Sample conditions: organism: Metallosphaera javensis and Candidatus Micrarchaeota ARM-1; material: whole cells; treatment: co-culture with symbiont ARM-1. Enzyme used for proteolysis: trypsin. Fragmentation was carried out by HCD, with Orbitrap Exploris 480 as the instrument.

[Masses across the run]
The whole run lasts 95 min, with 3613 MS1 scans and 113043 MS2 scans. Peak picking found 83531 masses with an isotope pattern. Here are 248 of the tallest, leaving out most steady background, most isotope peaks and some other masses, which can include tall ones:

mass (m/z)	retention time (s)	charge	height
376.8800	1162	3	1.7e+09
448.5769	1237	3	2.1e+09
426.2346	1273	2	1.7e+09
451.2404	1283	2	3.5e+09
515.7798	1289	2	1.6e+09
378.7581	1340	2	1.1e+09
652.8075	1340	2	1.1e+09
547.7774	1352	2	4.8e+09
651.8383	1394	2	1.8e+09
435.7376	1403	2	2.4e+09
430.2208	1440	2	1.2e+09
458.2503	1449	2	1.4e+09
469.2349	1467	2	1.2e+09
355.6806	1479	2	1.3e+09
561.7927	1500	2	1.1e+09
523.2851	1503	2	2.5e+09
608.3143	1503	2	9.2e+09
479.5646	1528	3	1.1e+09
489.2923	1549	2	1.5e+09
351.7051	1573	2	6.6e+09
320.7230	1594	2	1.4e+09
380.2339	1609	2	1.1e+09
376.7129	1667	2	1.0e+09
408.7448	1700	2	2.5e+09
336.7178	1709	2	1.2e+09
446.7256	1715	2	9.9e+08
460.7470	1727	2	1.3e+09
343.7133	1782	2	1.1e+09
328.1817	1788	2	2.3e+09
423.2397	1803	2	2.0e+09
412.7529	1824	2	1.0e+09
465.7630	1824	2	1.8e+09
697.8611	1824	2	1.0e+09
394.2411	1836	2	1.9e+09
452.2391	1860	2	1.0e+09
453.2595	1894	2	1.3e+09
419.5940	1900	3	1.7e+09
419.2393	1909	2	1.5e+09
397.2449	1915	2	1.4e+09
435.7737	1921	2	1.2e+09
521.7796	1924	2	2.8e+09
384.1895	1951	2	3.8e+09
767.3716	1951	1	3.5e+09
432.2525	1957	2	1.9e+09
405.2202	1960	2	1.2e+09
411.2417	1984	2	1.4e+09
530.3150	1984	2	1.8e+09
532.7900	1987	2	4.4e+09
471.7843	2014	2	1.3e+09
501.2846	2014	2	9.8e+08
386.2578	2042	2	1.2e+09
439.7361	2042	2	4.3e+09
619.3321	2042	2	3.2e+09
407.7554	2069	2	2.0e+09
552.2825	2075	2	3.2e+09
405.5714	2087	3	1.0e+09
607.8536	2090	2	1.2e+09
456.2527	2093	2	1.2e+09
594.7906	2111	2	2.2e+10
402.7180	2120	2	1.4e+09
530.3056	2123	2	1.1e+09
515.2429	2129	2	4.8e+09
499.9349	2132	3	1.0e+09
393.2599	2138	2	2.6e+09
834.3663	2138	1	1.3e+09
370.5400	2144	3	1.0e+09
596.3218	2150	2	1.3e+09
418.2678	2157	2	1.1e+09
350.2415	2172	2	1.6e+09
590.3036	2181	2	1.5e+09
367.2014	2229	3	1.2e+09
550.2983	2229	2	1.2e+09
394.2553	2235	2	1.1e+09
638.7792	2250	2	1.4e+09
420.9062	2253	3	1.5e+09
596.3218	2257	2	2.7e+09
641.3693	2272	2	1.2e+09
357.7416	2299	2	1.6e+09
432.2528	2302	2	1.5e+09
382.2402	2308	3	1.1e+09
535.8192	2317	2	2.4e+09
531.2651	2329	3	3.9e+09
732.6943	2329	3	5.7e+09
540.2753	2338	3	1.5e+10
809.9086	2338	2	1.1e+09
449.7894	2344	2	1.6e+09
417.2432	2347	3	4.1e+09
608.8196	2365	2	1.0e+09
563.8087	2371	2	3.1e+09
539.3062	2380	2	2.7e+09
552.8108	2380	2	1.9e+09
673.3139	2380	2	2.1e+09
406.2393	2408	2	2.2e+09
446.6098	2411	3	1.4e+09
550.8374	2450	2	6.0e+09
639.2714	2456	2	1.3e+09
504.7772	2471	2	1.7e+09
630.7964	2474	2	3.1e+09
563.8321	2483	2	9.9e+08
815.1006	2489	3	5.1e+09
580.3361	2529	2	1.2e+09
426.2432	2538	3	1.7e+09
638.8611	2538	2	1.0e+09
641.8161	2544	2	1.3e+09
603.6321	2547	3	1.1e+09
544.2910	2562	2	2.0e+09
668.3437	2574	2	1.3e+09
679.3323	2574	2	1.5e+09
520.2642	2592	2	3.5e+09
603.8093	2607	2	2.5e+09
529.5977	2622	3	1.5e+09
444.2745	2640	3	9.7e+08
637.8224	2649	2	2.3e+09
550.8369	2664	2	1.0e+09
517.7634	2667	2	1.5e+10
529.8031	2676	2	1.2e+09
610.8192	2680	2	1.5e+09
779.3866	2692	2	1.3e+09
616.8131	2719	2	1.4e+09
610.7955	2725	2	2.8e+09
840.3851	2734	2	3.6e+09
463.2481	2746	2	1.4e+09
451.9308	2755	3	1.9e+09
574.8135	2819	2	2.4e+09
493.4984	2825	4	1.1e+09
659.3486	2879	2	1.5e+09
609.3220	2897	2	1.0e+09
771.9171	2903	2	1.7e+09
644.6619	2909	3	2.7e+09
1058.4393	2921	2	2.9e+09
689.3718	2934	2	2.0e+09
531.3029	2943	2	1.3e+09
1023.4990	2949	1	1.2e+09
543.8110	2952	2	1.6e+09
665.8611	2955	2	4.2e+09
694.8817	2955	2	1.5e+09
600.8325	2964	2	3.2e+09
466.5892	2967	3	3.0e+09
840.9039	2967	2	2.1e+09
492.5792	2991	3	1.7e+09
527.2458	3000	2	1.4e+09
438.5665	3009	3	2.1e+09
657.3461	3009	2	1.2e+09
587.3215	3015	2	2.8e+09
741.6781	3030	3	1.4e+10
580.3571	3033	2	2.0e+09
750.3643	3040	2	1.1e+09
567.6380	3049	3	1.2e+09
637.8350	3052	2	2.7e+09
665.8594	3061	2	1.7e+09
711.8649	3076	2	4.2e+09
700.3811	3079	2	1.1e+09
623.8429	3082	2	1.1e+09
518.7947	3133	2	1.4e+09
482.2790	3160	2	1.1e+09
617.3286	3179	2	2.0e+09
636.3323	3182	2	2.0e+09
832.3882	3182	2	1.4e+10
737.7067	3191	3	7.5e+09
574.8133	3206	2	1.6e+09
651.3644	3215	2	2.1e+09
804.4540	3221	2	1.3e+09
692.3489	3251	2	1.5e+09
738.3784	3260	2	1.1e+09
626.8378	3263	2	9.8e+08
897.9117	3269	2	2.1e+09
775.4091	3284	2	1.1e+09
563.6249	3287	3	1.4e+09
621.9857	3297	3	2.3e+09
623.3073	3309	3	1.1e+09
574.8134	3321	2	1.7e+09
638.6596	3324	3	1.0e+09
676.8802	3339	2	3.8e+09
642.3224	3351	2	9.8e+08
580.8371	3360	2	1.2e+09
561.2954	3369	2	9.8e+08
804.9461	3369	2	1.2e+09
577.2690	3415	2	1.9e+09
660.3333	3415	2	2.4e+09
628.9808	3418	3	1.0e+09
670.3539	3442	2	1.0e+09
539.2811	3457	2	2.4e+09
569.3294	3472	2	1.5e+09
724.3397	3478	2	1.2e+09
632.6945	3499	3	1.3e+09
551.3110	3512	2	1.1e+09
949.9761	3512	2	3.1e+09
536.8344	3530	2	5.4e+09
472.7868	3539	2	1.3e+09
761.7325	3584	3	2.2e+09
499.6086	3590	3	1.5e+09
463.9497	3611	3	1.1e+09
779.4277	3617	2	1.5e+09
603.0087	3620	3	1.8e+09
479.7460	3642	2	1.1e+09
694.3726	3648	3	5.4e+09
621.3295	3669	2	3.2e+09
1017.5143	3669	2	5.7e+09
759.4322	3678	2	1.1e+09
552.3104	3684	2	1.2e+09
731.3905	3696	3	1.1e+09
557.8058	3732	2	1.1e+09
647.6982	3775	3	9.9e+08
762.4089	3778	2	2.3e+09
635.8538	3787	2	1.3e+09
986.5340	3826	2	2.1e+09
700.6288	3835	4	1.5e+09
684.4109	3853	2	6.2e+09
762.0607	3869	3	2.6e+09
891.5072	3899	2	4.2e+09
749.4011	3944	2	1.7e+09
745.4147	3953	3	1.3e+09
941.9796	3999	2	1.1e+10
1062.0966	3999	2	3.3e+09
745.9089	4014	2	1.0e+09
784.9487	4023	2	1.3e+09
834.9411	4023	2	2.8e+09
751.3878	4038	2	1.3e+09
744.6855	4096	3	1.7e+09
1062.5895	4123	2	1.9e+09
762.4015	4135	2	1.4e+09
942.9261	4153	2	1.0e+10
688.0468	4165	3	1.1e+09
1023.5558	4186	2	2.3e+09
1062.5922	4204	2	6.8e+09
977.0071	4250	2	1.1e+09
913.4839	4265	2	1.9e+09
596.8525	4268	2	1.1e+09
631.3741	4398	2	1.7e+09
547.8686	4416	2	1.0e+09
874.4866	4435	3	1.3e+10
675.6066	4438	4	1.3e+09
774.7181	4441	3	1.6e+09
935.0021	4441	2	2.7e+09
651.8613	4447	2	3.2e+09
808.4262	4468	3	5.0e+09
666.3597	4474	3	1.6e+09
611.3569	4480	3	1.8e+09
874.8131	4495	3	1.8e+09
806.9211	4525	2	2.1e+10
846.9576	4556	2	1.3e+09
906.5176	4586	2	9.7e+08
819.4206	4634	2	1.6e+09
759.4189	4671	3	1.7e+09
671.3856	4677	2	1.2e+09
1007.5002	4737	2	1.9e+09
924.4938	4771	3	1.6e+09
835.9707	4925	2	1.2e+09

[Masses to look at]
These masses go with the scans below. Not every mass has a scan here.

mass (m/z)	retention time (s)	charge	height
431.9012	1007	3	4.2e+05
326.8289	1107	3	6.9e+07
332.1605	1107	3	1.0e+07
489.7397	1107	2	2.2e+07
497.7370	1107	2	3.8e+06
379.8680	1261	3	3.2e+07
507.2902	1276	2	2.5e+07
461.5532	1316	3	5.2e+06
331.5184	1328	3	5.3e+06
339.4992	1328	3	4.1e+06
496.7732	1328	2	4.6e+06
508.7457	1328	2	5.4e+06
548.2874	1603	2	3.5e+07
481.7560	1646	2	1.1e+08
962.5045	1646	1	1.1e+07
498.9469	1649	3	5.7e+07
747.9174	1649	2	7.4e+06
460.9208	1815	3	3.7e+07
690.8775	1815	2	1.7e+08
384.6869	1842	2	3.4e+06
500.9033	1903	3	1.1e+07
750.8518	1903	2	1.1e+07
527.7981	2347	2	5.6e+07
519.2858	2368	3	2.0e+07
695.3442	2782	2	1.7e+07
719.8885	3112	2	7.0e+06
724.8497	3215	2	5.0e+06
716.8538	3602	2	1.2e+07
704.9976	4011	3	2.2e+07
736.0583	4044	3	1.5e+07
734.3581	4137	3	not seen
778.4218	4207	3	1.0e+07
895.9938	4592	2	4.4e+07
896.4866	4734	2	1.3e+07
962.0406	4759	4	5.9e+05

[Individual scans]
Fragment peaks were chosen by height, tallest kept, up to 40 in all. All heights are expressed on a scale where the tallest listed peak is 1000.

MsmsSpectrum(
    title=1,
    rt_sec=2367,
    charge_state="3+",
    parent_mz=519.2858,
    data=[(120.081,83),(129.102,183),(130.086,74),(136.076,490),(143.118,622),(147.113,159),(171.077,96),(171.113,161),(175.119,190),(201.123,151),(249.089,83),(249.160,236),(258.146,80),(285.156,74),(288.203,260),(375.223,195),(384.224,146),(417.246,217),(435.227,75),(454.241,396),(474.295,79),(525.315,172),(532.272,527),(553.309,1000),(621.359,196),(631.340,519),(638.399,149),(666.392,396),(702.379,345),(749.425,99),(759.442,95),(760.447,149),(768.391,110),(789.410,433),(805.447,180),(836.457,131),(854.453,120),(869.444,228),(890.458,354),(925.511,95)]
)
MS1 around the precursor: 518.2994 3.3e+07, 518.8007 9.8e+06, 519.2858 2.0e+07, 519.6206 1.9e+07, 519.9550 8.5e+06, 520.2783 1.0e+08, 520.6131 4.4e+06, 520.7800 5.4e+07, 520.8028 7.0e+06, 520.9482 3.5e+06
Peak identities: 143.118 -> int. AV-CO, 171.113 -> int. AV, 175.119 -> y(1), 258.146 -> int. SAV, 288.203 -> y(2), 375.223 -> b(7)-H2O++, 384.224 -> b(7)++, 417.246 -> y(3), 454.241 -> b(4), 525.315 -> a(5), 532.272 -> y(4), 553.309 -> b(5), 631.340 -> y(5), 638.399 -> a(6), 666.392 -> b(6), 702.379 -> y(6), 749.425 -> b(7)-H2O, 789.410 -> y(7), 836.457 -> b(8)-H2O, 890.458 -> y(8), 925.511 -> b(9)
Assignment: ARPEVITSAVDEIR
Confidence in the match: high
Other contenders: none in contention

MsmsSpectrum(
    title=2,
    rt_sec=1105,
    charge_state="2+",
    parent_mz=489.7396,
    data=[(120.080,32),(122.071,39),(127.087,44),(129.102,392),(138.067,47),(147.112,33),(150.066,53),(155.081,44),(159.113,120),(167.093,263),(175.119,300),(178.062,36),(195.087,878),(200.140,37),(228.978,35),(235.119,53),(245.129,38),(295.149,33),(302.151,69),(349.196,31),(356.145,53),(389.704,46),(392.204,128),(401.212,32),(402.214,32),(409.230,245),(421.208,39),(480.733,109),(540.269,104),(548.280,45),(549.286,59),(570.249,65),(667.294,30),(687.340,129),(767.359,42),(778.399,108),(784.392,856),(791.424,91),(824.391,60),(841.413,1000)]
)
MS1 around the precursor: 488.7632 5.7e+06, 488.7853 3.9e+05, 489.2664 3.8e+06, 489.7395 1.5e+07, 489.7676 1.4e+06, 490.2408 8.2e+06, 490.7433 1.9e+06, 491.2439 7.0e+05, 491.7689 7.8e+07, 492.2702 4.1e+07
Peak identities: 120.080 -> immonium F, 127.087 -> int. GP-CO, 155.081 -> int. GP, 167.093 -> a(2), 175.119 -> y(1), 195.087 -> b(2), 235.119 -> int. PH, 245.129 -> int. PF, 295.149 -> y(2)-NH3, 302.151 -> int. GPF, 392.204 -> y(3)-NH3, 409.230 -> y(3), 421.208 -> y(7)++, 480.733 -> precursor-H2O++, 540.269 -> y(4), 570.249 -> b(5), 687.340 -> y(5), 767.359 -> y(6)-NH3, 784.392 -> y(6), 824.391 -> y(7)-NH3, 841.413 -> y(7)
Assignment: HGPFMPHR
Confidence in the match: high
Other contenders: none in contention

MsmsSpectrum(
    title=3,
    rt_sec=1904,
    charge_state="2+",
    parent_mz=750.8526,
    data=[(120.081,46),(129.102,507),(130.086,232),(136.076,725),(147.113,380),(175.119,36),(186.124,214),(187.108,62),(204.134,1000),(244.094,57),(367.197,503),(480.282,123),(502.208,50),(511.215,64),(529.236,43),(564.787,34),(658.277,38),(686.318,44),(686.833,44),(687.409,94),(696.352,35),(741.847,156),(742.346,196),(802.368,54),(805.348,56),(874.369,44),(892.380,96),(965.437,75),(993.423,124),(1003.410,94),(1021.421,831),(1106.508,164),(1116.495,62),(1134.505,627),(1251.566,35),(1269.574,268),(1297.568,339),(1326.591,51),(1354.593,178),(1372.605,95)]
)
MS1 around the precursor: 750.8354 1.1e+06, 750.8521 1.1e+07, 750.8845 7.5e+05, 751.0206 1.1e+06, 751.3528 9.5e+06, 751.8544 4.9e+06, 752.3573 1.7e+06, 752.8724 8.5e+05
Peak identities: 120.081 -> immonium F, 129.102 -> y(1)-H2O, 130.086 -> y(1)-NH3, 136.076 -> immonium Y, 147.113 -> y(1), 186.124 -> y(2)-H2O, 187.108 -> y(2)-NH3, 204.134 -> y(2), 244.094 -> b(2), 367.197 -> y(3), 480.282 -> y(4), 502.208 -> b(8)-H2O++, 511.215 -> b(8)++, 529.236 -> b(4), 564.787 -> y(9)++, 658.277 -> b(5), 696.352 -> y(6), 741.847 -> precursor-H2O++, 742.346 -> precursor-H2O++ isotope, 805.348 -> b(6), 874.369 -> b(7)-H2O, 892.380 -> b(7), 993.423 -> a(8), 1003.410 -> b(8)-H2O, 1021.421 -> b(8), 1106.508 -> a(9), 1116.495 -> b(9)-H2O, 1134.505 -> b(9), 1269.574 -> a(10), 1297.568 -> b(10), 1326.591 -> a(11), 1354.593 -> b(11)
Assignment: ENEREFSELYGK
Confidence in the match: high
Other contenders: none in contention

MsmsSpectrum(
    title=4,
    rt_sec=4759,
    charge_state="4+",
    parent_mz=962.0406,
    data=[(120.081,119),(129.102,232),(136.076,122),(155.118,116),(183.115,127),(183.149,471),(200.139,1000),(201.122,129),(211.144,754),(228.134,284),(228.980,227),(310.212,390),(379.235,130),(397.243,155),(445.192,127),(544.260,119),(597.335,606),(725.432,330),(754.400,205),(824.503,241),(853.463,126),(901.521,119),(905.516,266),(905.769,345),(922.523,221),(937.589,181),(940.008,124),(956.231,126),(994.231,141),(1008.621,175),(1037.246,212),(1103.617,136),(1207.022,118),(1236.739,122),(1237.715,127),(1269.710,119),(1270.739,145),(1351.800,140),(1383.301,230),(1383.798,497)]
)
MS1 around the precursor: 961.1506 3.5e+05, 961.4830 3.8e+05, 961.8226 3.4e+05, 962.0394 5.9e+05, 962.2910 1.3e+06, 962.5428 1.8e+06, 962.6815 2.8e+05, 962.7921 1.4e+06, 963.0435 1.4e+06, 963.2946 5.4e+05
Peak identities: no ion series assigned
Assignment: none found

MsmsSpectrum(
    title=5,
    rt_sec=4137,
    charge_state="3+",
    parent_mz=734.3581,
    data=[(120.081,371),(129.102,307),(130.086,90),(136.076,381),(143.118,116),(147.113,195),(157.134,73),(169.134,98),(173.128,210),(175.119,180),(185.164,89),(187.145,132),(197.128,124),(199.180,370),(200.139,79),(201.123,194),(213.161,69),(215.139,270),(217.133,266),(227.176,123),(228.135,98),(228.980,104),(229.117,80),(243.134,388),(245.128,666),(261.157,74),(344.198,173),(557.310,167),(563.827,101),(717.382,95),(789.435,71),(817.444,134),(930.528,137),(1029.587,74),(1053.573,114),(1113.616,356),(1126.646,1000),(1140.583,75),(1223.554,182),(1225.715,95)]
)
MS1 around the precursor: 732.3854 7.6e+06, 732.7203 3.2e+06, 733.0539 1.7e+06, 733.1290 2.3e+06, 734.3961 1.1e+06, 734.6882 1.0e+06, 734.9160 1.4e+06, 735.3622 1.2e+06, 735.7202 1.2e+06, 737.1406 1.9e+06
Peak identities: no ion series assigned
Assignment: no reliable match

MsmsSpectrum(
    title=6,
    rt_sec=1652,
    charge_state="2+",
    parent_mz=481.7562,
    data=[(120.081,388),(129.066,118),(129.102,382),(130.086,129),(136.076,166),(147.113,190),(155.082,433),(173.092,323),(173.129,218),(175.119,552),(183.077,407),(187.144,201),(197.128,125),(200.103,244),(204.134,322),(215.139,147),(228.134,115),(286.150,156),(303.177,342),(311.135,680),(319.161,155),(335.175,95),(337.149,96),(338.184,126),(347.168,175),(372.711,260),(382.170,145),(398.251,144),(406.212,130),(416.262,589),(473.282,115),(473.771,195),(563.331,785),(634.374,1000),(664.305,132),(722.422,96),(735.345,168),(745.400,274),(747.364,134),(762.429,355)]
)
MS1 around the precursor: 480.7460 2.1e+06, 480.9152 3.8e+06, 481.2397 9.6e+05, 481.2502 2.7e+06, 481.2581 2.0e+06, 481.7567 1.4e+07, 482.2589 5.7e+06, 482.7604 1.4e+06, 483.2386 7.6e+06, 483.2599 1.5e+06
Peak identities: 120.081 -> immonium F, 173.092 -> a(2), 175.119 -> y(1), 183.077 -> b(2)-H2O, 200.103 -> int. AQ, 286.150 -> y(2)-NH3, 303.177 -> y(2), 311.135 -> b(3)-H2O, 382.170 -> b(4)-H2O, 398.251 -> y(3)-H2O, 416.262 -> y(3), 563.331 -> y(4), 634.374 -> y(5), 745.400 -> y(6)-NH3, 762.429 -> y(6)
Assignment: EAQAFLQR
Confidence in the match: high
Other contenders: none in contention

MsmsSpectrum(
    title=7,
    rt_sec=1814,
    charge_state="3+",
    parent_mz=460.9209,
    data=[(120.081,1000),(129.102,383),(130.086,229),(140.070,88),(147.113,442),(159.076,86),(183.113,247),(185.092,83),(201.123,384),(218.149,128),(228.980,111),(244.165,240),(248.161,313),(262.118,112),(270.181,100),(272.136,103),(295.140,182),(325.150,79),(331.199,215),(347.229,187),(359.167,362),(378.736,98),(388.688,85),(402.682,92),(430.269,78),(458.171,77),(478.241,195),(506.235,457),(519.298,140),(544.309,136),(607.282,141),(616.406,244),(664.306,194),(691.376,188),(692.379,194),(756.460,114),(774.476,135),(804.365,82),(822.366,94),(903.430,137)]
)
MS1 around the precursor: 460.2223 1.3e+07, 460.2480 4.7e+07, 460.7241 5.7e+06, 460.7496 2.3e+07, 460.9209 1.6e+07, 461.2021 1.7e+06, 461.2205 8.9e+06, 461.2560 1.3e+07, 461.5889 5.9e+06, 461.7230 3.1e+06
Peak identities: 120.081 -> immonium F, 129.102 -> y(1)-H2O, 130.086 -> y(1)-NH3, 147.113 -> y(1), 159.076 -> int. TG, 183.113 -> int. VT-H2O, 201.123 -> int. VT, 248.161 -> y(2), 270.181 -> int. GVI, 272.136 -> b(2), 295.140 -> b(5)-H2O++, 347.229 -> y(3), 359.167 -> b(3), 378.736 -> y(8)-H2O++, 402.682 -> b(8)-H2O++, 478.241 -> a(4), 506.235 -> b(4), 607.282 -> b(5), 616.406 -> y(6), 664.306 -> b(6), 756.460 -> y(8)-H2O, 774.476 -> y(8), 804.365 -> b(8)-H2O, 822.366 -> b(8), 903.430 -> b(9)-H2O
Assignment: RDSFTGTGVIVTK
Confidence in the match: high
Other contenders: none in contention

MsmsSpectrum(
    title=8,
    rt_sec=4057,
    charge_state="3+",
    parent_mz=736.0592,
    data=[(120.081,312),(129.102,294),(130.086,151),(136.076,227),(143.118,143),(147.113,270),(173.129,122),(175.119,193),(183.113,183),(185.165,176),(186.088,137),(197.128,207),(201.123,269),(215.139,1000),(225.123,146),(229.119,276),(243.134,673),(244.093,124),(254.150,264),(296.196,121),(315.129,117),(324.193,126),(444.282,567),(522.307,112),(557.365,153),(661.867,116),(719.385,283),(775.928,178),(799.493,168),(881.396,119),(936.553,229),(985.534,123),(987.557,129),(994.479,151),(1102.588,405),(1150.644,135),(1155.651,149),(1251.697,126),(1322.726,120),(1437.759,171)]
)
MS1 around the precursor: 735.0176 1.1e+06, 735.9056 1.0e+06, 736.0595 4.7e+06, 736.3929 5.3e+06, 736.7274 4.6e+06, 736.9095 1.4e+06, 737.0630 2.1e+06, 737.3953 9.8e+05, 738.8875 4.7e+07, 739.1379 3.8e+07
Peak identities: 129.102 -> y(1)-H2O, 130.086 -> y(1)-NH3, 147.113 -> y(1), 173.129 -> int. SI-CO, 183.113 -> int. SI-H2O, 186.088 -> int. NA, 201.123 -> int. SI, 215.139 -> a(2), 225.123 -> b(2)-H2O, 229.119 -> int. VE, 243.134 -> b(2), 244.093 -> int. EN, 315.129 -> int. ENA, 324.193 -> b(3)-H2O, 444.282 -> y(4), 557.365 -> y(5), 661.867 -> y(12)++, 719.385 -> y(13)++, 775.928 -> y(14)++, 799.493 -> y(7), 936.553 -> y(8), 1150.644 -> y(10), 1251.697 -> y(11), 1322.726 -> y(12), 1437.759 -> y(13)
Assignment: ELVENALDATDVHEILPSIK
Confidence in the match: high
Other contenders: none in contention

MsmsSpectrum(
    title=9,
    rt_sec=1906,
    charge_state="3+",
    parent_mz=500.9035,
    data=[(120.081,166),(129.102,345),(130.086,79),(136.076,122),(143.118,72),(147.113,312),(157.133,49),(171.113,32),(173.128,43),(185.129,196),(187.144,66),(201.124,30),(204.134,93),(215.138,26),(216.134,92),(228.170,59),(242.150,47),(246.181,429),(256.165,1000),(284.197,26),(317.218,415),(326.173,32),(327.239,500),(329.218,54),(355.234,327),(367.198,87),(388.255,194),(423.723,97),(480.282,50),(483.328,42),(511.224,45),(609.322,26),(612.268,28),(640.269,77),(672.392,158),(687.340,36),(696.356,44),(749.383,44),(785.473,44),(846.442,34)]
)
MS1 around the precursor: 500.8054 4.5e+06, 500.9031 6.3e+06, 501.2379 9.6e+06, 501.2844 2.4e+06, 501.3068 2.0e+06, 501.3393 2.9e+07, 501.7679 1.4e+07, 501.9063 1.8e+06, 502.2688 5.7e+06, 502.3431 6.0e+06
The same neutral mass as scan 3, in a different charge state and at about the same time. Recurring here: that scan's y(1), y(2), y(3), y(4) and y(6).
Peak identities: 120.081 -> immonium F, 129.102 -> y(1)-H2O, 130.086 -> y(1)-NH3, 136.076 -> immonium Y, 147.113 -> y(1), 204.134 -> y(2), 367.198 -> y(3), 480.282 -> y(4), 609.322 -> y(5), 640.269 -> b(5)-H2O, 696.356 -> y(6)
Assignment: ENEREFSELYGK
Confidence in the match: high
Other contenders: none in contention

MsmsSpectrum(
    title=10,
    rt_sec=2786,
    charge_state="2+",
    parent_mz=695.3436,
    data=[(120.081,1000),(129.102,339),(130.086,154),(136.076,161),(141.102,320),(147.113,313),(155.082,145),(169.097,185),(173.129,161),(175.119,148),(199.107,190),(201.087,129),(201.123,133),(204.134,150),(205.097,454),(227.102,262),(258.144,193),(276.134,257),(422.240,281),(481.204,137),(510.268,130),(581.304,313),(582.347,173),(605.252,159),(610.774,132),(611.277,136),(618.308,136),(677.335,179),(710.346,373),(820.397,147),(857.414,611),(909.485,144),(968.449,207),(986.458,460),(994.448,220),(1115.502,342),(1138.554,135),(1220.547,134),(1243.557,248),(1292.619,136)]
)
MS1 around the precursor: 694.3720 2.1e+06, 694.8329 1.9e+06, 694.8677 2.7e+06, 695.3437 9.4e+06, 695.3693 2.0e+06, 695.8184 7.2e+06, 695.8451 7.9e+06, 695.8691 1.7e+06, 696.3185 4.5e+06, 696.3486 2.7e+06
Peak identities: 120.081 -> immonium F, 129.102 -> y(1)-H2O, 130.086 -> y(1)-NH3, 147.113 -> y(1), 155.082 -> b(2), 258.144 -> y(2)-NH3, 422.240 -> y(3), 481.204 -> b(5), 618.308 -> y(10)++, 909.485 -> y(7), 968.449 -> b(9), 1138.554 -> y(9), 1292.619 -> y(11)
Assignment: PGPNDTTWVFQK
Confidence in the match: high
Other contenders: none in contention

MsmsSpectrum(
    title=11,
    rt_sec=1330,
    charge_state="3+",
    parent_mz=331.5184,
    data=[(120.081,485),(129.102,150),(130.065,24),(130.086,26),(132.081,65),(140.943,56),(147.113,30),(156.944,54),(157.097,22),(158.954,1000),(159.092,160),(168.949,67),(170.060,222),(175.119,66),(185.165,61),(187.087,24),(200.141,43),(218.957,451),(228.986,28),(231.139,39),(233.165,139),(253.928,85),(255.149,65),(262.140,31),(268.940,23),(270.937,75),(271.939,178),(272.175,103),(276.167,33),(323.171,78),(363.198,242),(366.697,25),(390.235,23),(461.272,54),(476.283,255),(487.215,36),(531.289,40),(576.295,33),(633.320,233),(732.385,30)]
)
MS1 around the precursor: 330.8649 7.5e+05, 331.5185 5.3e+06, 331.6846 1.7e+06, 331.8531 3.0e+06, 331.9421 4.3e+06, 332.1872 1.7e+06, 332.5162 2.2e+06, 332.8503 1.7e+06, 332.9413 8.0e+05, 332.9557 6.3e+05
Peak identities: 120.081 -> immonium F, 129.102 -> y(1)-H2O, 130.086 -> y(1)-NH3, 147.113 -> y(1), 231.139 -> y(4)++, 233.165 -> a(2), 262.140 -> y(2), 366.697 -> y(7)++, 390.235 -> y(3), 461.272 -> y(4), 576.295 -> y(5), 633.320 -> y(6), 732.385 -> y(7)
Assignment: FIVGDAKDK
Confidence in the match: high
Other contenders: none in contention

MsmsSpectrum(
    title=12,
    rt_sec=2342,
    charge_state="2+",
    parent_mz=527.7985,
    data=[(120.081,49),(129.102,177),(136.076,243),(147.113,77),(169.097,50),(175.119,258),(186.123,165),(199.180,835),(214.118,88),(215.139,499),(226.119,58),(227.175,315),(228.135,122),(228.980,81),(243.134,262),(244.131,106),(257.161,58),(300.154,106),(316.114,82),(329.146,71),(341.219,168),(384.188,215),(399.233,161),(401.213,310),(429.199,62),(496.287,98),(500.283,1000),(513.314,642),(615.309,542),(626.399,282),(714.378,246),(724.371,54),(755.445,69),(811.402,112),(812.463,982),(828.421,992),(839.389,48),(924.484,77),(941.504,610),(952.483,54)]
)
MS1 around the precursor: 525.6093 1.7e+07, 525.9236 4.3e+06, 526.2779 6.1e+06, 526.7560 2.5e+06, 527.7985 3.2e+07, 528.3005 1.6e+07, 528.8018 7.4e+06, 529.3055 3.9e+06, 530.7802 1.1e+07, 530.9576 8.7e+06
Peak identities: 175.119 -> y(1), 186.123 -> int. NV-CO, 199.180 -> a(2), 214.118 -> int. NV, 227.175 -> b(2), 228.135 -> int. LN, 329.146 -> int. NVD, 341.219 -> b(3), 384.188 -> y(3)-NH3, 401.213 -> y(3), 500.283 -> y(4), 615.309 -> y(5), 714.378 -> y(6), 828.421 -> y(7), 924.484 -> y(8)-NH3, 941.504 -> y(8)
Assignment: ILNVDVPER
Confidence in the match: high
Other contenders: none in contention

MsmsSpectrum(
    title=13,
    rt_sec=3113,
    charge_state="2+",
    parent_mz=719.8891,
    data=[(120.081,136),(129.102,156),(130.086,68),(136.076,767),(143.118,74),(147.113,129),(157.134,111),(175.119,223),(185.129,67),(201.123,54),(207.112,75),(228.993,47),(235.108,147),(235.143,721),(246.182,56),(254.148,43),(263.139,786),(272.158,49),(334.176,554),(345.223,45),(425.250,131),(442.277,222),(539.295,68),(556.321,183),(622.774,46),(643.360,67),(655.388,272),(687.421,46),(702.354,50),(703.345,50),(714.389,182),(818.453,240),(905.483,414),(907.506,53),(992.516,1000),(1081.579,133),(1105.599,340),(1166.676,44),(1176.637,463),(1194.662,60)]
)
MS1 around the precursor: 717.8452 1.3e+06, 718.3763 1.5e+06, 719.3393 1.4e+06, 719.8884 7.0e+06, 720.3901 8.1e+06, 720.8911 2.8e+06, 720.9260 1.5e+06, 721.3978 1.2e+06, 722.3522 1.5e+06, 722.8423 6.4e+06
Peak identities: 136.076 -> immonium Y, 157.134 -> int. AL-CO, 175.119 -> y(1), 185.129 -> int. AL, 201.123 -> int. LS, 207.112 -> int. YA-CO, 235.108 -> int. YA, 235.143 -> a(2), 254.148 -> int. ALS-H2O, 263.139 -> b(2), 272.158 -> int. ALS, 334.176 -> b(3), 345.223 -> y(3), 425.250 -> y(4)-NH3, 442.277 -> y(4), 539.295 -> y(5)-NH3, 556.321 -> y(5), 655.388 -> y(6), 818.453 -> y(7), 905.483 -> y(8), 992.516 -> y(9), 1105.599 -> y(10), 1176.637 -> y(11)
Assignment: VYALSSYVNPGIR
Confidence in the match: high
Other contenders: none in contention

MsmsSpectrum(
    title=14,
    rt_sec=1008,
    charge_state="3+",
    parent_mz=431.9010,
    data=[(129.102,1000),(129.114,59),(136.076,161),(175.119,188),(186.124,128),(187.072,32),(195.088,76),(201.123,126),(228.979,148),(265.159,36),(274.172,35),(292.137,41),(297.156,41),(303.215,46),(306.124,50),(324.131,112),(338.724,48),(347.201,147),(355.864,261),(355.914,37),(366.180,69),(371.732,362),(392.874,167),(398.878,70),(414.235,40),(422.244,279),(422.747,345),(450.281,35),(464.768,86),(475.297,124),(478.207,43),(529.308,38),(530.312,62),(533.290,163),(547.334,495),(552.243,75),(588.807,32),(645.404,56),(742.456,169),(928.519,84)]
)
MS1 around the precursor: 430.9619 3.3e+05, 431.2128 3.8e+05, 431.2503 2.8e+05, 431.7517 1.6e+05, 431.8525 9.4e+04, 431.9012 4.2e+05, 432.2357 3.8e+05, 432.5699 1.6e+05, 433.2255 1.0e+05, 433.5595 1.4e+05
Peak identities: 129.114 -> immonium R, 175.119 -> y(1), 201.123 -> a(2), 324.131 -> int. EHG, 347.201 -> y(3), 355.864 -> y(10)+++, 366.180 -> b(3), 371.732 -> y(7)++, 398.878 -> y(11)+++, 464.768 -> y(9)++, 475.297 -> y(4), 533.290 -> y(10)++, 552.243 -> b(5), 588.807 -> y(11)-H2O++, 645.404 -> y(6), 742.456 -> y(7), 928.519 -> y(9)
Assignment: VEHGEPGLKATR
Confidence in the match: high
Other contenders: none in contention

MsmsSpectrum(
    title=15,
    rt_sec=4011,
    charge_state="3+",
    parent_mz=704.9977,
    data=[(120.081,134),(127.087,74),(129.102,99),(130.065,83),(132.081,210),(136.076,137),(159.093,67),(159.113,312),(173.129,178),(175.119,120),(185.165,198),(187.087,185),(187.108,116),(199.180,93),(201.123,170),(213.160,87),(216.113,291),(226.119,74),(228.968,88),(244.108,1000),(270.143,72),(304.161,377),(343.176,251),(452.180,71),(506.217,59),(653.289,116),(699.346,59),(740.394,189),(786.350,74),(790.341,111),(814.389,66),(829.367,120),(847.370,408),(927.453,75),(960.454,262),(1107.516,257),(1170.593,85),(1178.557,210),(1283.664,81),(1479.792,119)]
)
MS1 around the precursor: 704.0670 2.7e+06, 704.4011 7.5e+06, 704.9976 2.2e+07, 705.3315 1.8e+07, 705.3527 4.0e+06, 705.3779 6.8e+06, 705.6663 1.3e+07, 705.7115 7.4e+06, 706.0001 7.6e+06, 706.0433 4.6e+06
Peak identities: 120.081 -> immonium F, 136.076 -> immonium Y, 159.093 -> immonium W, 175.119 -> y(1), 216.113 -> a(2), 244.108 -> b(2), 304.161 -> y(2), 343.176 -> b(3), 506.217 -> y(4), 653.289 -> y(5), 790.341 -> y(6), 847.370 -> y(7), 960.454 -> y(8), 1107.516 -> y(9), 1178.557 -> y(10)
Assignment: GWVVSGEGYAFLGHFSDER
Confidence in the match: high
Other contenders: none in contention
Probable co-eluting peptide: SVTVTFPVLDKLDYTPYR, charge 3, m/z 705.38; its peaks: 187.108 -> b(2), 699.346 -> y(5), 927.453 -> y(7), 1283.664 -> y(10), 1479.792 -> y(12)

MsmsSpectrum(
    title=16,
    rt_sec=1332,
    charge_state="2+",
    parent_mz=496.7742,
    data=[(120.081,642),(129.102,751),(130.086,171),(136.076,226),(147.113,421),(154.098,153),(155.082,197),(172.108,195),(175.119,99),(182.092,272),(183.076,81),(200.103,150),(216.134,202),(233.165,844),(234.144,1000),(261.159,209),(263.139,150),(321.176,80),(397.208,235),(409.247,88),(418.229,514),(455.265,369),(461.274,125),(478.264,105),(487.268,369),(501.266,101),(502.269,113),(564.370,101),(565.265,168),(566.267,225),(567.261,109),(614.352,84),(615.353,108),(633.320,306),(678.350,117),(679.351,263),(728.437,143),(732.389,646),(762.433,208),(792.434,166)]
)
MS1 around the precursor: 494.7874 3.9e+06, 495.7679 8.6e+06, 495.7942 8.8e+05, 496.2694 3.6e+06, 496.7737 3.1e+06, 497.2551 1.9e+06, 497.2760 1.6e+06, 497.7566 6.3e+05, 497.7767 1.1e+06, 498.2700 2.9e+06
The same neutral mass as scan 11, in a different charge state and at about the same time. Recurring here: scan 11's y(1), y(4), y(6) and y(7).
Peak identities: 120.081 -> immonium F, 129.102 -> y(1)-H2O, 130.086 -> y(1)-NH3, 147.113 -> y(1), 233.165 -> a(2), 261.159 -> b(2), 461.274 -> y(4), 633.320 -> y(6), 732.389 -> y(7)
Assignment: FIVGDAKDK
Confidence in the match: high
Other contenders: none in contention

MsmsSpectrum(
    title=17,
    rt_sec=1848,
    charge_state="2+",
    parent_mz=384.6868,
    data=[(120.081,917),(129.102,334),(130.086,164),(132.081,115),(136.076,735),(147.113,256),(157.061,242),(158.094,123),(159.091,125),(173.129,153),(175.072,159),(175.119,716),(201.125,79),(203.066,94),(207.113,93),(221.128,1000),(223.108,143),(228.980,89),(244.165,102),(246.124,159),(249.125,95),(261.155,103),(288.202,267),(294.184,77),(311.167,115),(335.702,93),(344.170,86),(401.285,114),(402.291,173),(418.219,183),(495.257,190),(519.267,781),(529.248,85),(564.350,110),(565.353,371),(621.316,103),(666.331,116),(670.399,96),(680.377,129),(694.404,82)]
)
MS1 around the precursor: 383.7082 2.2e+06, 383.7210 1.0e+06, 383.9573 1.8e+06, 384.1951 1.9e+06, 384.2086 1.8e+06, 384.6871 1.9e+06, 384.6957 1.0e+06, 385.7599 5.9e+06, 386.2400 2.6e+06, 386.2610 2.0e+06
Peak identities: 120.081 -> immonium F, 129.102 -> y(1)-H2O, 130.086 -> y(1)-NH3, 147.113 -> y(1), 159.091 -> immonium W, 246.124 -> a(2), 261.155 -> y(3), 495.257 -> y(5)
Assignment: SWSFGGK
Confidence in the match: low
Other contenders: none in contention

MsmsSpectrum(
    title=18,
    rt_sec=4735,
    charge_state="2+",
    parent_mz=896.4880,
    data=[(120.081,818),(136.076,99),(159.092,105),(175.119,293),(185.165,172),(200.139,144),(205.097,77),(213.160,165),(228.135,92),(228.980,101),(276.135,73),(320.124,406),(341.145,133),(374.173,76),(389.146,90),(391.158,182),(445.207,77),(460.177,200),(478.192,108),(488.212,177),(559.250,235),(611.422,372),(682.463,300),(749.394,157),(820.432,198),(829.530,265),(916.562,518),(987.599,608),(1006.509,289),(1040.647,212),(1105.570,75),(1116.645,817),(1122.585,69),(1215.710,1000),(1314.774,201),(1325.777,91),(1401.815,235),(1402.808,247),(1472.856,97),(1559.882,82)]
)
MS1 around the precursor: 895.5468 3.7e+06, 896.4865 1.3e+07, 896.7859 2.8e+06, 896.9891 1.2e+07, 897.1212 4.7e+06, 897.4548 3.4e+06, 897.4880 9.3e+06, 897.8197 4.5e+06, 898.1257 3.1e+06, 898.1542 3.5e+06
Peak identities: 120.081 -> immonium F, 175.119 -> y(1), 205.097 -> int. GF, 276.135 -> int. GFA, 320.124 -> b(3), 391.158 -> b(4), 460.177 -> b(5)-H2O, 478.192 -> b(5), 559.250 -> b(6)-H2O, 611.422 -> y(5), 682.463 -> y(6), 829.530 -> y(7), 916.562 -> y(8), 987.599 -> y(9), 1116.645 -> y(10), 1215.710 -> y(11), 1314.774 -> y(12), 1401.815 -> y(13), 1402.808 -> y(13) isotope, 1472.856 -> y(14)
Assignment: N(deam)GFASVVEASFAPILIR
Confidence in the match: high
Other contenders: none in contention

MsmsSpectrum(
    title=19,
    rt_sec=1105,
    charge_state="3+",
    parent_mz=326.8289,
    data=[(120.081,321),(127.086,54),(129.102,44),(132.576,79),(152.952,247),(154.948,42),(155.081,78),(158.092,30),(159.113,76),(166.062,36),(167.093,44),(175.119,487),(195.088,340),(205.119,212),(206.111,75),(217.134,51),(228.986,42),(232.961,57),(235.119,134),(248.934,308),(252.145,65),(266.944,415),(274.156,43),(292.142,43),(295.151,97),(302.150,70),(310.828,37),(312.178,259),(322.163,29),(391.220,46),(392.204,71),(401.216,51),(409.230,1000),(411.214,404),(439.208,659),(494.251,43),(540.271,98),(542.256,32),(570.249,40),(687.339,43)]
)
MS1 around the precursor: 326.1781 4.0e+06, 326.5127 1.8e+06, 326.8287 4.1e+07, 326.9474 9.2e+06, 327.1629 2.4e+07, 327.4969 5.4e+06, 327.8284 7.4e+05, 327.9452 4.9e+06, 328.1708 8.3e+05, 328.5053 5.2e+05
The same neutral mass as scan 2, at another charge and at about the same time. Recurring here: that scan's b(2), b(5), y(1), y(3), y(4) and y(5).
Peak identities: 120.081 -> immonium F, 127.086 -> int. GP-CO, 155.081 -> int. GP, 158.092 -> y(1)-NH3, 167.093 -> a(2), 175.119 -> y(1), 195.088 -> b(2), 205.119 -> y(3)++, 235.119 -> int. PH, 292.142 -> b(3), 295.151 -> y(2)-NH3, 302.150 -> int. GPF, 312.178 -> y(2), 391.220 -> y(3)-H2O, 392.204 -> y(3)-NH3, 409.230 -> y(3), 411.214 -> a(4), 439.208 -> b(4), 540.271 -> y(4), 542.256 -> a(5), 570.249 -> b(5), 687.339 -> y(5)
Assignment: HGPFMPHR
Confidence in the match: high
Other contenders: none in contention

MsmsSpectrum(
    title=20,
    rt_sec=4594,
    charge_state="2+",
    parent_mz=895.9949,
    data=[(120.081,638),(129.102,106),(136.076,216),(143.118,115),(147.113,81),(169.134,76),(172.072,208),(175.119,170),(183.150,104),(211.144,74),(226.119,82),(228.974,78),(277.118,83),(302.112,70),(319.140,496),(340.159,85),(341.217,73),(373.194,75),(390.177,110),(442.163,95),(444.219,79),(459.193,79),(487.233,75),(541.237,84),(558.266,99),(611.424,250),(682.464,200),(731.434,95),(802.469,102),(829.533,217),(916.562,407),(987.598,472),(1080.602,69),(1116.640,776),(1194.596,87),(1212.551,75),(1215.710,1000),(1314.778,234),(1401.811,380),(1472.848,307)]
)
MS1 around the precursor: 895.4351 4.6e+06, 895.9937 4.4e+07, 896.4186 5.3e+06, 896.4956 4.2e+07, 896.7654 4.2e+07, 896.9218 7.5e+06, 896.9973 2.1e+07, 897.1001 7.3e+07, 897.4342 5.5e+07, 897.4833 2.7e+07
Compared with scan 18, the neutral mass is about 0.99 Da lighter. Recurring here: that scan's y(7), y(8), y(9), y(10), y(11), y(12), y(13) and y(14). Shifted by that mass: scan 18's b(3) to 319.140, b(4) to 390.177.
Peak identities: 120.081 -> immonium F, 172.072 -> b(2), 175.119 -> y(1), 183.150 -> int. PI-CO, 211.144 -> int. PI, 302.112 -> b(3)-NH3, 319.140 -> b(3), 390.177 -> b(4), 558.266 -> b(6)-H2O, 611.424 -> y(5), 682.464 -> y(6), 829.533 -> y(7), 916.562 -> y(8), 987.598 -> y(9), 1116.640 -> y(10), 1215.710 -> y(11), 1314.778 -> y(12), 1401.811 -> y(13), 1472.848 -> y(14)
Assignment: NGFASVVEASFAPILIR
Confidence in the match: high
Other contenders: none in contention

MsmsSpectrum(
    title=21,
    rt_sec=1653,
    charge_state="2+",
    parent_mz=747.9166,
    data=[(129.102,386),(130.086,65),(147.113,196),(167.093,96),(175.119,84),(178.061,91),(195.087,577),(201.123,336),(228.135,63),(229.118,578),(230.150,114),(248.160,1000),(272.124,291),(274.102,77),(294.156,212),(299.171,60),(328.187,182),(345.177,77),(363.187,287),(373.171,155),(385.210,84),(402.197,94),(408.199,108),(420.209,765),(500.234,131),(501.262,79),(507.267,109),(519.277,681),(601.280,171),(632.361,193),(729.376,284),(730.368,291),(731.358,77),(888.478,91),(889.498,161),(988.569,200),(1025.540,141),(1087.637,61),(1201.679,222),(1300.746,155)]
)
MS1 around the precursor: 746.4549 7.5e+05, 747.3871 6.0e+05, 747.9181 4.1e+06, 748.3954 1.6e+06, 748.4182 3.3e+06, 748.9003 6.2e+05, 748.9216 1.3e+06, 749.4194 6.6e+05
Peak identities: 129.102 -> y(1)-H2O, 130.086 -> y(1)-NH3, 147.113 -> y(1), 167.093 -> a(2), 195.087 -> b(2), 294.156 -> b(3), 373.171 -> int. GSVE, 408.199 -> b(4), 507.267 -> b(5), 889.498 -> y(8), 988.569 -> y(9), 1087.637 -> y(10), 1201.679 -> y(11), 1300.746 -> y(12)
Assignment: GHVNVVGSVEELKK
Confidence in the match: fairly high
Other contenders: none in contention

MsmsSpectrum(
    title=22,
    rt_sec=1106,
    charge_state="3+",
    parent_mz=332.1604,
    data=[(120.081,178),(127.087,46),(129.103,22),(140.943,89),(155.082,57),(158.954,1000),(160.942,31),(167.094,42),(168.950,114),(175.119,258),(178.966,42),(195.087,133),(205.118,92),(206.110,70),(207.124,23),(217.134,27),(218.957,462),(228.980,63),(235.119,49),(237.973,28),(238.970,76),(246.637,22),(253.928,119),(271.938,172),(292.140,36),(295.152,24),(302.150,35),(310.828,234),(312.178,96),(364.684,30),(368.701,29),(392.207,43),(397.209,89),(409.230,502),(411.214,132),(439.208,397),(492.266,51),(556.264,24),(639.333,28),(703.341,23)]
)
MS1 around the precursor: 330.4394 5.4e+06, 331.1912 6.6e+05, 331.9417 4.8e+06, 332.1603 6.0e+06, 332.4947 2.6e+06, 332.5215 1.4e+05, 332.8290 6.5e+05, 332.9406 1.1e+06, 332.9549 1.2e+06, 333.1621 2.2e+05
Compared with scan 19, this peptide measures about 15.99 Da heavier. Recurring here: scan 19's b(2), b(3), b(4), y(1), y(2), y(3) and y(3)++. Moved by the same mass: that scan's y(4) to 556.264.
Peak identities: 120.081 -> immonium F, 167.094 -> a(2), 175.119 -> y(1), 195.087 -> b(2), 205.118 -> y(3)++, 292.140 -> b(3), 295.152 -> y(2)-NH3, 302.150 -> int. GPF, 310.828 -> precursor-CH4SO+++, 312.178 -> y(2), 392.207 -> y(3)-NH3, 409.230 -> y(3), 411.214 -> a(4), 439.208 -> b(4), 492.266 -> y(4)-CH4SO, 556.264 -> y(4), 639.333 -> y(5)-CH4SO
Assignment: HGPFM(ox)PHR
Confidence in the match: high
Other contenders: none in contention

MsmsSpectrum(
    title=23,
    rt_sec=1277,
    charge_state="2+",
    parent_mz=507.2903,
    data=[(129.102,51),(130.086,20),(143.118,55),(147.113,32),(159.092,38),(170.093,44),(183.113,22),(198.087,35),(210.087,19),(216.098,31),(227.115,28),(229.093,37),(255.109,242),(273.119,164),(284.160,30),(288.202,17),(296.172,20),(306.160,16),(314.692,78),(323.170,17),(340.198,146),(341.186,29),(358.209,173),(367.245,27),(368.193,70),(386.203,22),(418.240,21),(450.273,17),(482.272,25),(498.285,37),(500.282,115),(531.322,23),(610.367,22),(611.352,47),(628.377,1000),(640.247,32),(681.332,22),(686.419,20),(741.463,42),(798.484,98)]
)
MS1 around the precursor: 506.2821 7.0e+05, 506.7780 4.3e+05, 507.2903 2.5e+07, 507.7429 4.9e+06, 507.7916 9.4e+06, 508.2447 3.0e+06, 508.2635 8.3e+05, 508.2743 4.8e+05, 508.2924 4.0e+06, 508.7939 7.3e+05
Peak identities: 129.102 -> y(1)-H2O, 130.086 -> y(1)-NH3, 147.113 -> y(1), 198.087 -> b(3)-H2O, 216.098 -> b(3), 255.109 -> b(4)-H2O, 273.119 -> b(4), 314.692 -> y(5)++, 358.209 -> a(5), 367.245 -> int. PLR, 368.193 -> b(5)-H2O, 386.203 -> b(5), 418.240 -> y(3), 450.273 -> y(8)++, 482.272 -> int. PLRD, 498.285 -> precursor-H2O++, 531.322 -> y(4), 610.367 -> y(5)-H2O, 611.352 -> y(5)-NH3, 628.377 -> y(5), 741.463 -> y(6), 798.484 -> y(7)
Assignment: GGTGIPLRDK
Confidence in the match: high
Other contenders: none in contention

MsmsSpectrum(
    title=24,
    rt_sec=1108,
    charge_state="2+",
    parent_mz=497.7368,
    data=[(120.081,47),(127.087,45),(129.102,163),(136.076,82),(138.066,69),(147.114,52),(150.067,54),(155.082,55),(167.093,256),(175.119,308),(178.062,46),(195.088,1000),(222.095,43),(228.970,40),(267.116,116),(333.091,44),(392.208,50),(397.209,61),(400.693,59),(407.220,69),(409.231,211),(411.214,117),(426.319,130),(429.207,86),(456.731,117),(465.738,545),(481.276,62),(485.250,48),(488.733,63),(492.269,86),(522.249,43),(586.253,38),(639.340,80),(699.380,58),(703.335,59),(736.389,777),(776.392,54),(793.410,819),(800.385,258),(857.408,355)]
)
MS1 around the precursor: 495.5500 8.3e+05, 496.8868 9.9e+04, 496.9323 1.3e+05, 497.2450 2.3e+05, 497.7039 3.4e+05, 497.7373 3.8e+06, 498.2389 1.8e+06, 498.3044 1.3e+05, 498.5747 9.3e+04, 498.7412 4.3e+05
The same neutral mass as scan 22, at another charge and at about the same time. The peaks in common include that scan's b(2), y(1) and y(3).
Peak identities: 120.081 -> immonium F, 127.087 -> int. GP-CO, 155.082 -> int. GP, 167.093 -> a(2), 175.119 -> y(1), 195.088 -> b(2), 392.208 -> y(3)-NH3, 397.209 -> y(7)-CH4SO++, 400.693 -> y(6)++, 409.231 -> y(3), 429.207 -> y(7)++, 465.738 -> precursor-CH4SO++, 488.733 -> precursor-H2O++, 492.269 -> y(4)-CH4SO, 522.249 -> b(5)-CH4SO, 639.340 -> y(5)-CH4SO, 703.335 -> y(5), 736.389 -> y(6)-CH4SO, 793.410 -> y(7)-CH4SO, 800.385 -> y(6), 857.408 -> y(7)
Assignment: HGPFM(ox)PHR
Confidence in the match: high
Other contenders: none in contention

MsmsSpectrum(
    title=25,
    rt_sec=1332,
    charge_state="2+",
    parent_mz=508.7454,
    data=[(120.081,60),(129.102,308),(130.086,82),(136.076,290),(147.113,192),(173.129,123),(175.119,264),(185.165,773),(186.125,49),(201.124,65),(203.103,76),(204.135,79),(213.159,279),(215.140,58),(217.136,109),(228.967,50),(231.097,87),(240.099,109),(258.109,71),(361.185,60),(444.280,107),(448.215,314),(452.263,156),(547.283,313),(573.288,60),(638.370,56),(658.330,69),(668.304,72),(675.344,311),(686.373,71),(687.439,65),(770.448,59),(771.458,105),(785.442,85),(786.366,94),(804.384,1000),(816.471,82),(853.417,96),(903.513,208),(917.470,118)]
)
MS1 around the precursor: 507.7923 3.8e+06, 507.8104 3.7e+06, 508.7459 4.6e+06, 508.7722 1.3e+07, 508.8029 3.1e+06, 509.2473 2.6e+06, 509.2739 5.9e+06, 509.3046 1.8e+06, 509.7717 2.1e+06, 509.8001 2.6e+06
Peak identities: 129.102 -> y(1)-H2O, 130.086 -> y(1)-NH3, 136.076 -> immonium Y, 147.113 -> y(1), 186.125 -> y(2)-H2O, 204.135 -> y(2), 668.304 -> y(5), 853.417 -> y(7)
Assignment: YGKDWYGK
Confidence in the match: fairly high
Other contenders: none in contention

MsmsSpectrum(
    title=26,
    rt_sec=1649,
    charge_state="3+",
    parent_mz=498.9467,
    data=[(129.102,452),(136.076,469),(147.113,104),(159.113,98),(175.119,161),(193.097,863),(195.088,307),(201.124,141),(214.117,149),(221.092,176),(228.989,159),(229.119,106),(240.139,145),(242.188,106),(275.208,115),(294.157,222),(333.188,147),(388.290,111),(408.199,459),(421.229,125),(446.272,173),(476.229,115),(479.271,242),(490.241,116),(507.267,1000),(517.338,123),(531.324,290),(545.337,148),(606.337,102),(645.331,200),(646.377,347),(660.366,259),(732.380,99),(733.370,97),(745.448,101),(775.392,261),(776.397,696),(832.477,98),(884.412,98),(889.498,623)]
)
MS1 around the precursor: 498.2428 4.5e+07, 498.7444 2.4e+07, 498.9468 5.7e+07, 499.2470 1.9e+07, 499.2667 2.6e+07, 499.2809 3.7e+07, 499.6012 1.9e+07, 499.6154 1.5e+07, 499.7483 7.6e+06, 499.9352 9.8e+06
Same neutral mass as scan 21, at another charge and at about the same time. Shared peaks include scan 21's b(2), b(3), b(4), b(5), y(1) and y(8).
Peak identities: 129.102 -> y(1)-H2O, 147.113 -> y(1), 195.088 -> b(2), 201.124 -> int. VE-CO, 214.117 -> int. VN, 229.119 -> int. VE, 242.188 -> int. LK, 275.208 -> y(2), 294.157 -> b(3), 388.290 -> y(3), 408.199 -> b(4), 479.271 -> a(5), 490.241 -> b(5)-NH3, 507.267 -> b(5), 517.338 -> y(4), 606.337 -> b(6), 646.377 -> y(5), 732.380 -> b(8)-H2O, 733.370 -> b(8)-NH3, 745.448 -> y(6), 832.477 -> y(7), 889.498 -> y(8)
Assignment: GHVNVVGSVEELKK
Confidence in the match: high
Other contenders: none in contention

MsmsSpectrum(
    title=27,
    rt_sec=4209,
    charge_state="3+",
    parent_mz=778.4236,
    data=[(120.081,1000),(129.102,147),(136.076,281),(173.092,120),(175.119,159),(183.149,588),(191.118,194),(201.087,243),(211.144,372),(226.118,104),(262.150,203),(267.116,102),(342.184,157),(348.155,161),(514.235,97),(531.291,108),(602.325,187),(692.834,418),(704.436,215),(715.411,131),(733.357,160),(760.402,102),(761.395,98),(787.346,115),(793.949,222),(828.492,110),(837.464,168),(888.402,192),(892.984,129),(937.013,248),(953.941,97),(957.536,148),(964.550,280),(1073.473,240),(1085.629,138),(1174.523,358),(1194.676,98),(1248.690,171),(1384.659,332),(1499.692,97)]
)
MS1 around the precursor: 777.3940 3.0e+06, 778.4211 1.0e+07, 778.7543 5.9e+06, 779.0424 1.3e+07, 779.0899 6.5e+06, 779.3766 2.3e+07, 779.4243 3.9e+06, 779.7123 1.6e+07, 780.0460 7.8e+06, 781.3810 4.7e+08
Peak identities: 120.081 -> immonium F, 136.076 -> immonium Y, 173.092 -> a(2), 175.119 -> y(1), 201.087 -> b(2), 226.118 -> int. PQ, 348.155 -> b(3), 531.291 -> y(5), 602.325 -> y(6), 715.411 -> y(7), 793.949 -> y(14)++, 828.492 -> y(8), 837.464 -> y(15)++, 892.984 -> b(16)-H2O++, 937.013 -> y(17)++, 957.536 -> y(9), 1085.629 -> y(10), 1248.690 -> y(11)
Assignment: EAFLAQSPQLYKELLAGAVER
Confidence in the match: high
Other contenders: none in contention
Probable co-eluting peptide: AFPIMYLDPITGQTSWHDSR, charge 3, m/z 779.04; its peaks: 262.150 -> y(2), 514.235 -> y(4), 787.346 -> y(6), 1073.473 -> y(9), 1174.523 -> y(10), 1384.659 -> y(12), 1499.692 -> y(13)

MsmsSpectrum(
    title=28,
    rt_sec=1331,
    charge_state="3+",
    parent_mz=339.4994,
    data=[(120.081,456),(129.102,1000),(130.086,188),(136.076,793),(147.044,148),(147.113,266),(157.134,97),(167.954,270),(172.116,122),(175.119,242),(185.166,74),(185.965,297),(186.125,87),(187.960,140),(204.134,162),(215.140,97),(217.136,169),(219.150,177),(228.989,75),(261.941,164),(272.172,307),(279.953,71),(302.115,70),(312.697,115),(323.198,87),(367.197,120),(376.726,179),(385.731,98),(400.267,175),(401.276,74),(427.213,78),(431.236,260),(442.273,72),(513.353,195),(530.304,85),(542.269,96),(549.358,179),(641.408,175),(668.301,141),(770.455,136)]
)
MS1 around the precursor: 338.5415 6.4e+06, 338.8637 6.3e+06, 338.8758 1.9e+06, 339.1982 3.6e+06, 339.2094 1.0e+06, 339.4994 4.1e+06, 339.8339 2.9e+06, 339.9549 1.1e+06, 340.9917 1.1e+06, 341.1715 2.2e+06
The same neutral mass as scan 25, in a different charge state and at about the same time. Shared peaks include that scan's y(1), y(2) and y(5).
Peak identities: 129.102 -> y(1)-H2O, 130.086 -> y(1)-NH3, 136.076 -> immonium Y, 147.113 -> y(1), 186.125 -> y(2)-H2O, 204.134 -> y(2), 367.197 -> y(3), 427.213 -> y(7)++, 668.301 -> y(5)
Assignment: YGKDWYGK
Confidence in the match: high
Other contenders: none in contention

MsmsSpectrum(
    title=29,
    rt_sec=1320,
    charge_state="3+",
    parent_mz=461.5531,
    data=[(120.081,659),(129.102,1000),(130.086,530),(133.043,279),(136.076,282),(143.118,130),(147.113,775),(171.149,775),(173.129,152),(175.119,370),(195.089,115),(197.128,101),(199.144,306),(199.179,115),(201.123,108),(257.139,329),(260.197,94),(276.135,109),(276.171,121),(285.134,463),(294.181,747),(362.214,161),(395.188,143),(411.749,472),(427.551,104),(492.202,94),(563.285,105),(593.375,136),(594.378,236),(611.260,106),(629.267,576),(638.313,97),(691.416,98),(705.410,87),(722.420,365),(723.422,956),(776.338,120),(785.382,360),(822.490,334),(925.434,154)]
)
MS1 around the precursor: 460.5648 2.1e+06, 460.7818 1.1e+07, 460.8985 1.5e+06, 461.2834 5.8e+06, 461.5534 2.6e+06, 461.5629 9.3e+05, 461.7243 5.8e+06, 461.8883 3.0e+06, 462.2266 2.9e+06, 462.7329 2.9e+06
Peak identities: 120.081 -> immonium F, 129.102 -> y(1)-H2O, 130.086 -> y(1)-NH3, 133.043 -> a(1), 147.113 -> y(1), 260.197 -> y(2), 563.285 -> y(9)++, 691.416 -> y(6)
Assignment: C(cam)PC(cam)HHAVFNLK
Confidence in the match: fairly high
Other contenders: none in contention

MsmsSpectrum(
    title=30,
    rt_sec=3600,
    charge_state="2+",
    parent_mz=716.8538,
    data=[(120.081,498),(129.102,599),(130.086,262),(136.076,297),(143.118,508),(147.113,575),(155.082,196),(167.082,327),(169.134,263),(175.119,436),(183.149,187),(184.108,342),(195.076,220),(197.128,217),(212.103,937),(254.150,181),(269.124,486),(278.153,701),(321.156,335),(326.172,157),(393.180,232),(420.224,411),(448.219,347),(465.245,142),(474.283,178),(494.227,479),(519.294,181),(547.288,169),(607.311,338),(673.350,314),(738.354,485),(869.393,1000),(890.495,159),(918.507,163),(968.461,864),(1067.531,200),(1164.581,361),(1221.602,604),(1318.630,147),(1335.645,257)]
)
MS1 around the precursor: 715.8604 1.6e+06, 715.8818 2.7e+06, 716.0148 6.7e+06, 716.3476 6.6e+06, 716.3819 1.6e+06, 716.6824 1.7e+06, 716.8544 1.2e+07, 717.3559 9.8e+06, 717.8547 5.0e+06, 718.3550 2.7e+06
Peak identities: 129.102 -> y(1)-H2O, 130.086 -> y(1)-NH3, 147.113 -> y(1), 155.082 -> int. GP, 169.134 -> int. PV-CO, 184.108 -> a(2), 195.076 -> b(2)-NH3, 197.128 -> int. PV, 212.103 -> b(2), 254.150 -> int. GPV, 269.124 -> b(3), 278.153 -> y(2), 393.180 -> y(3), 448.219 -> b(5)-NH3, 465.245 -> b(5), 494.227 -> y(4), 547.288 -> b(6)-NH3, 607.311 -> y(5), 738.354 -> y(6), 869.393 -> y(7), 968.461 -> y(8), 1067.531 -> y(9), 1164.581 -> y(10), 1221.602 -> y(11), 1318.630 -> y(12)-NH3, 1335.645 -> y(12)
Assignment: PNGPVVMMITDMK
Confidence in the match: high
Other contenders: none in contention

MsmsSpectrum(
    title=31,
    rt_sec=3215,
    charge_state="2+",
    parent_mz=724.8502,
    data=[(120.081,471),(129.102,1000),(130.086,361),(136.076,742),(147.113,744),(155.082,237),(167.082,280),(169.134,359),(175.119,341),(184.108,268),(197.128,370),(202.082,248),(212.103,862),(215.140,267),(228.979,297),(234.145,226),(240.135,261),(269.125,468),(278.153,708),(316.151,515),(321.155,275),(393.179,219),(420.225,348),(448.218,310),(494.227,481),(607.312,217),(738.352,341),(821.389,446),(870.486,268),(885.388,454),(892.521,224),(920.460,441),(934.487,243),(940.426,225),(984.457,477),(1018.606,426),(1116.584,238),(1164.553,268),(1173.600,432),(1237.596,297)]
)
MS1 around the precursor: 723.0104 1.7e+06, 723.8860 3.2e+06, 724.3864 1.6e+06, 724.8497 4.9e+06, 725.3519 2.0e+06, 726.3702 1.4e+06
Relative to scan 30, the neutral mass is about 15.99 Da heavier. Recurring here: that scan's b(2), b(3), y(1), y(2), y(3), y(4), y(5) and y(6). Shifted by that mass: scan 30's y(7) to 885.388, y(8) to 984.457, y(11) to 1237.596.
Peak identities: 129.102 -> y(1)-H2O, 130.086 -> y(1)-NH3, 147.113 -> y(1), 184.108 -> a(2), 212.103 -> b(2), 269.125 -> b(3), 278.153 -> y(2), 393.179 -> y(3), 448.218 -> b(5)-NH3, 494.227 -> y(4), 607.312 -> y(5), 738.352 -> y(6), 821.389 -> y(7)-CH4SO, 885.388 -> y(7), 920.460 -> y(8)-CH4SO, 984.457 -> y(8), 1116.584 -> y(10)-CH4SO, 1173.600 -> y(11)-CH4SO, 1237.596 -> y(11)
Assignment: PNGPVVM(ox)MITDMK
Confidence in the match: fairly high
Other contenders: PNGPVVMM(ox)ITDMK (very low)
Localization is not certain.

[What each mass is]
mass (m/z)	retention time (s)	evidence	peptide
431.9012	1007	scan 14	VEHGEPGLKATR
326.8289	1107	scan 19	HGPFMPHR
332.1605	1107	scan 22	HGPFM(ox)PHR
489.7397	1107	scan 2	HGPFMPHR
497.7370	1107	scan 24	HGPFM(ox)PHR
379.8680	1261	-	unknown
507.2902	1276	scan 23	GGTGIPLRDK
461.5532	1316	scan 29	C(cam)PC(cam)HHAVFNLK
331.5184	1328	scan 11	FIVGDAKDK
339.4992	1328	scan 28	YGKDWYGK
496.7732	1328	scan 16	FIVGDAKDK
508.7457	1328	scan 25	YGKDWYGK
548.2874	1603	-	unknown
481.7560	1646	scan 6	EAQAFLQR
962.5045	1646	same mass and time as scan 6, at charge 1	EAQAFLQR
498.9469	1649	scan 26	GHVNVVGSVEELKK
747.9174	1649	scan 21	GHVNVVGSVEELKK
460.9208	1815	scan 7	RDSFTGTGVIVTK
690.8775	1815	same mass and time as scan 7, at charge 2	RDSFTGTGVIVTK
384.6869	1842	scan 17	SWSFGGK (uncertain)
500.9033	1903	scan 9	ENEREFSELYGK
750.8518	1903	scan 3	ENEREFSELYGK
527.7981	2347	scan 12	ILNVDVPER
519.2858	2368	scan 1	ARPEVITSAVDEIR
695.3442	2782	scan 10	PGPNDTTWVFQK
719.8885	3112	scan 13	VYALSSYVNPGIR
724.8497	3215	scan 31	PNGPVVM(ox)MITDMK (site uncertain)
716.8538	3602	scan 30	PNGPVVMMITDMK
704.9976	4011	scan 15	GWVVSGEGYAFLGHFSDER
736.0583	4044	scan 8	ELVENALDATDVHEILPSIK
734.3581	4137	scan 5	unknown
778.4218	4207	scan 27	EAFLAQSPQLYKELLAGAVER
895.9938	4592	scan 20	NGFASVVEASFAPILIR
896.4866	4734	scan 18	N(deam)GFASVVEASFAPILIR
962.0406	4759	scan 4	unknown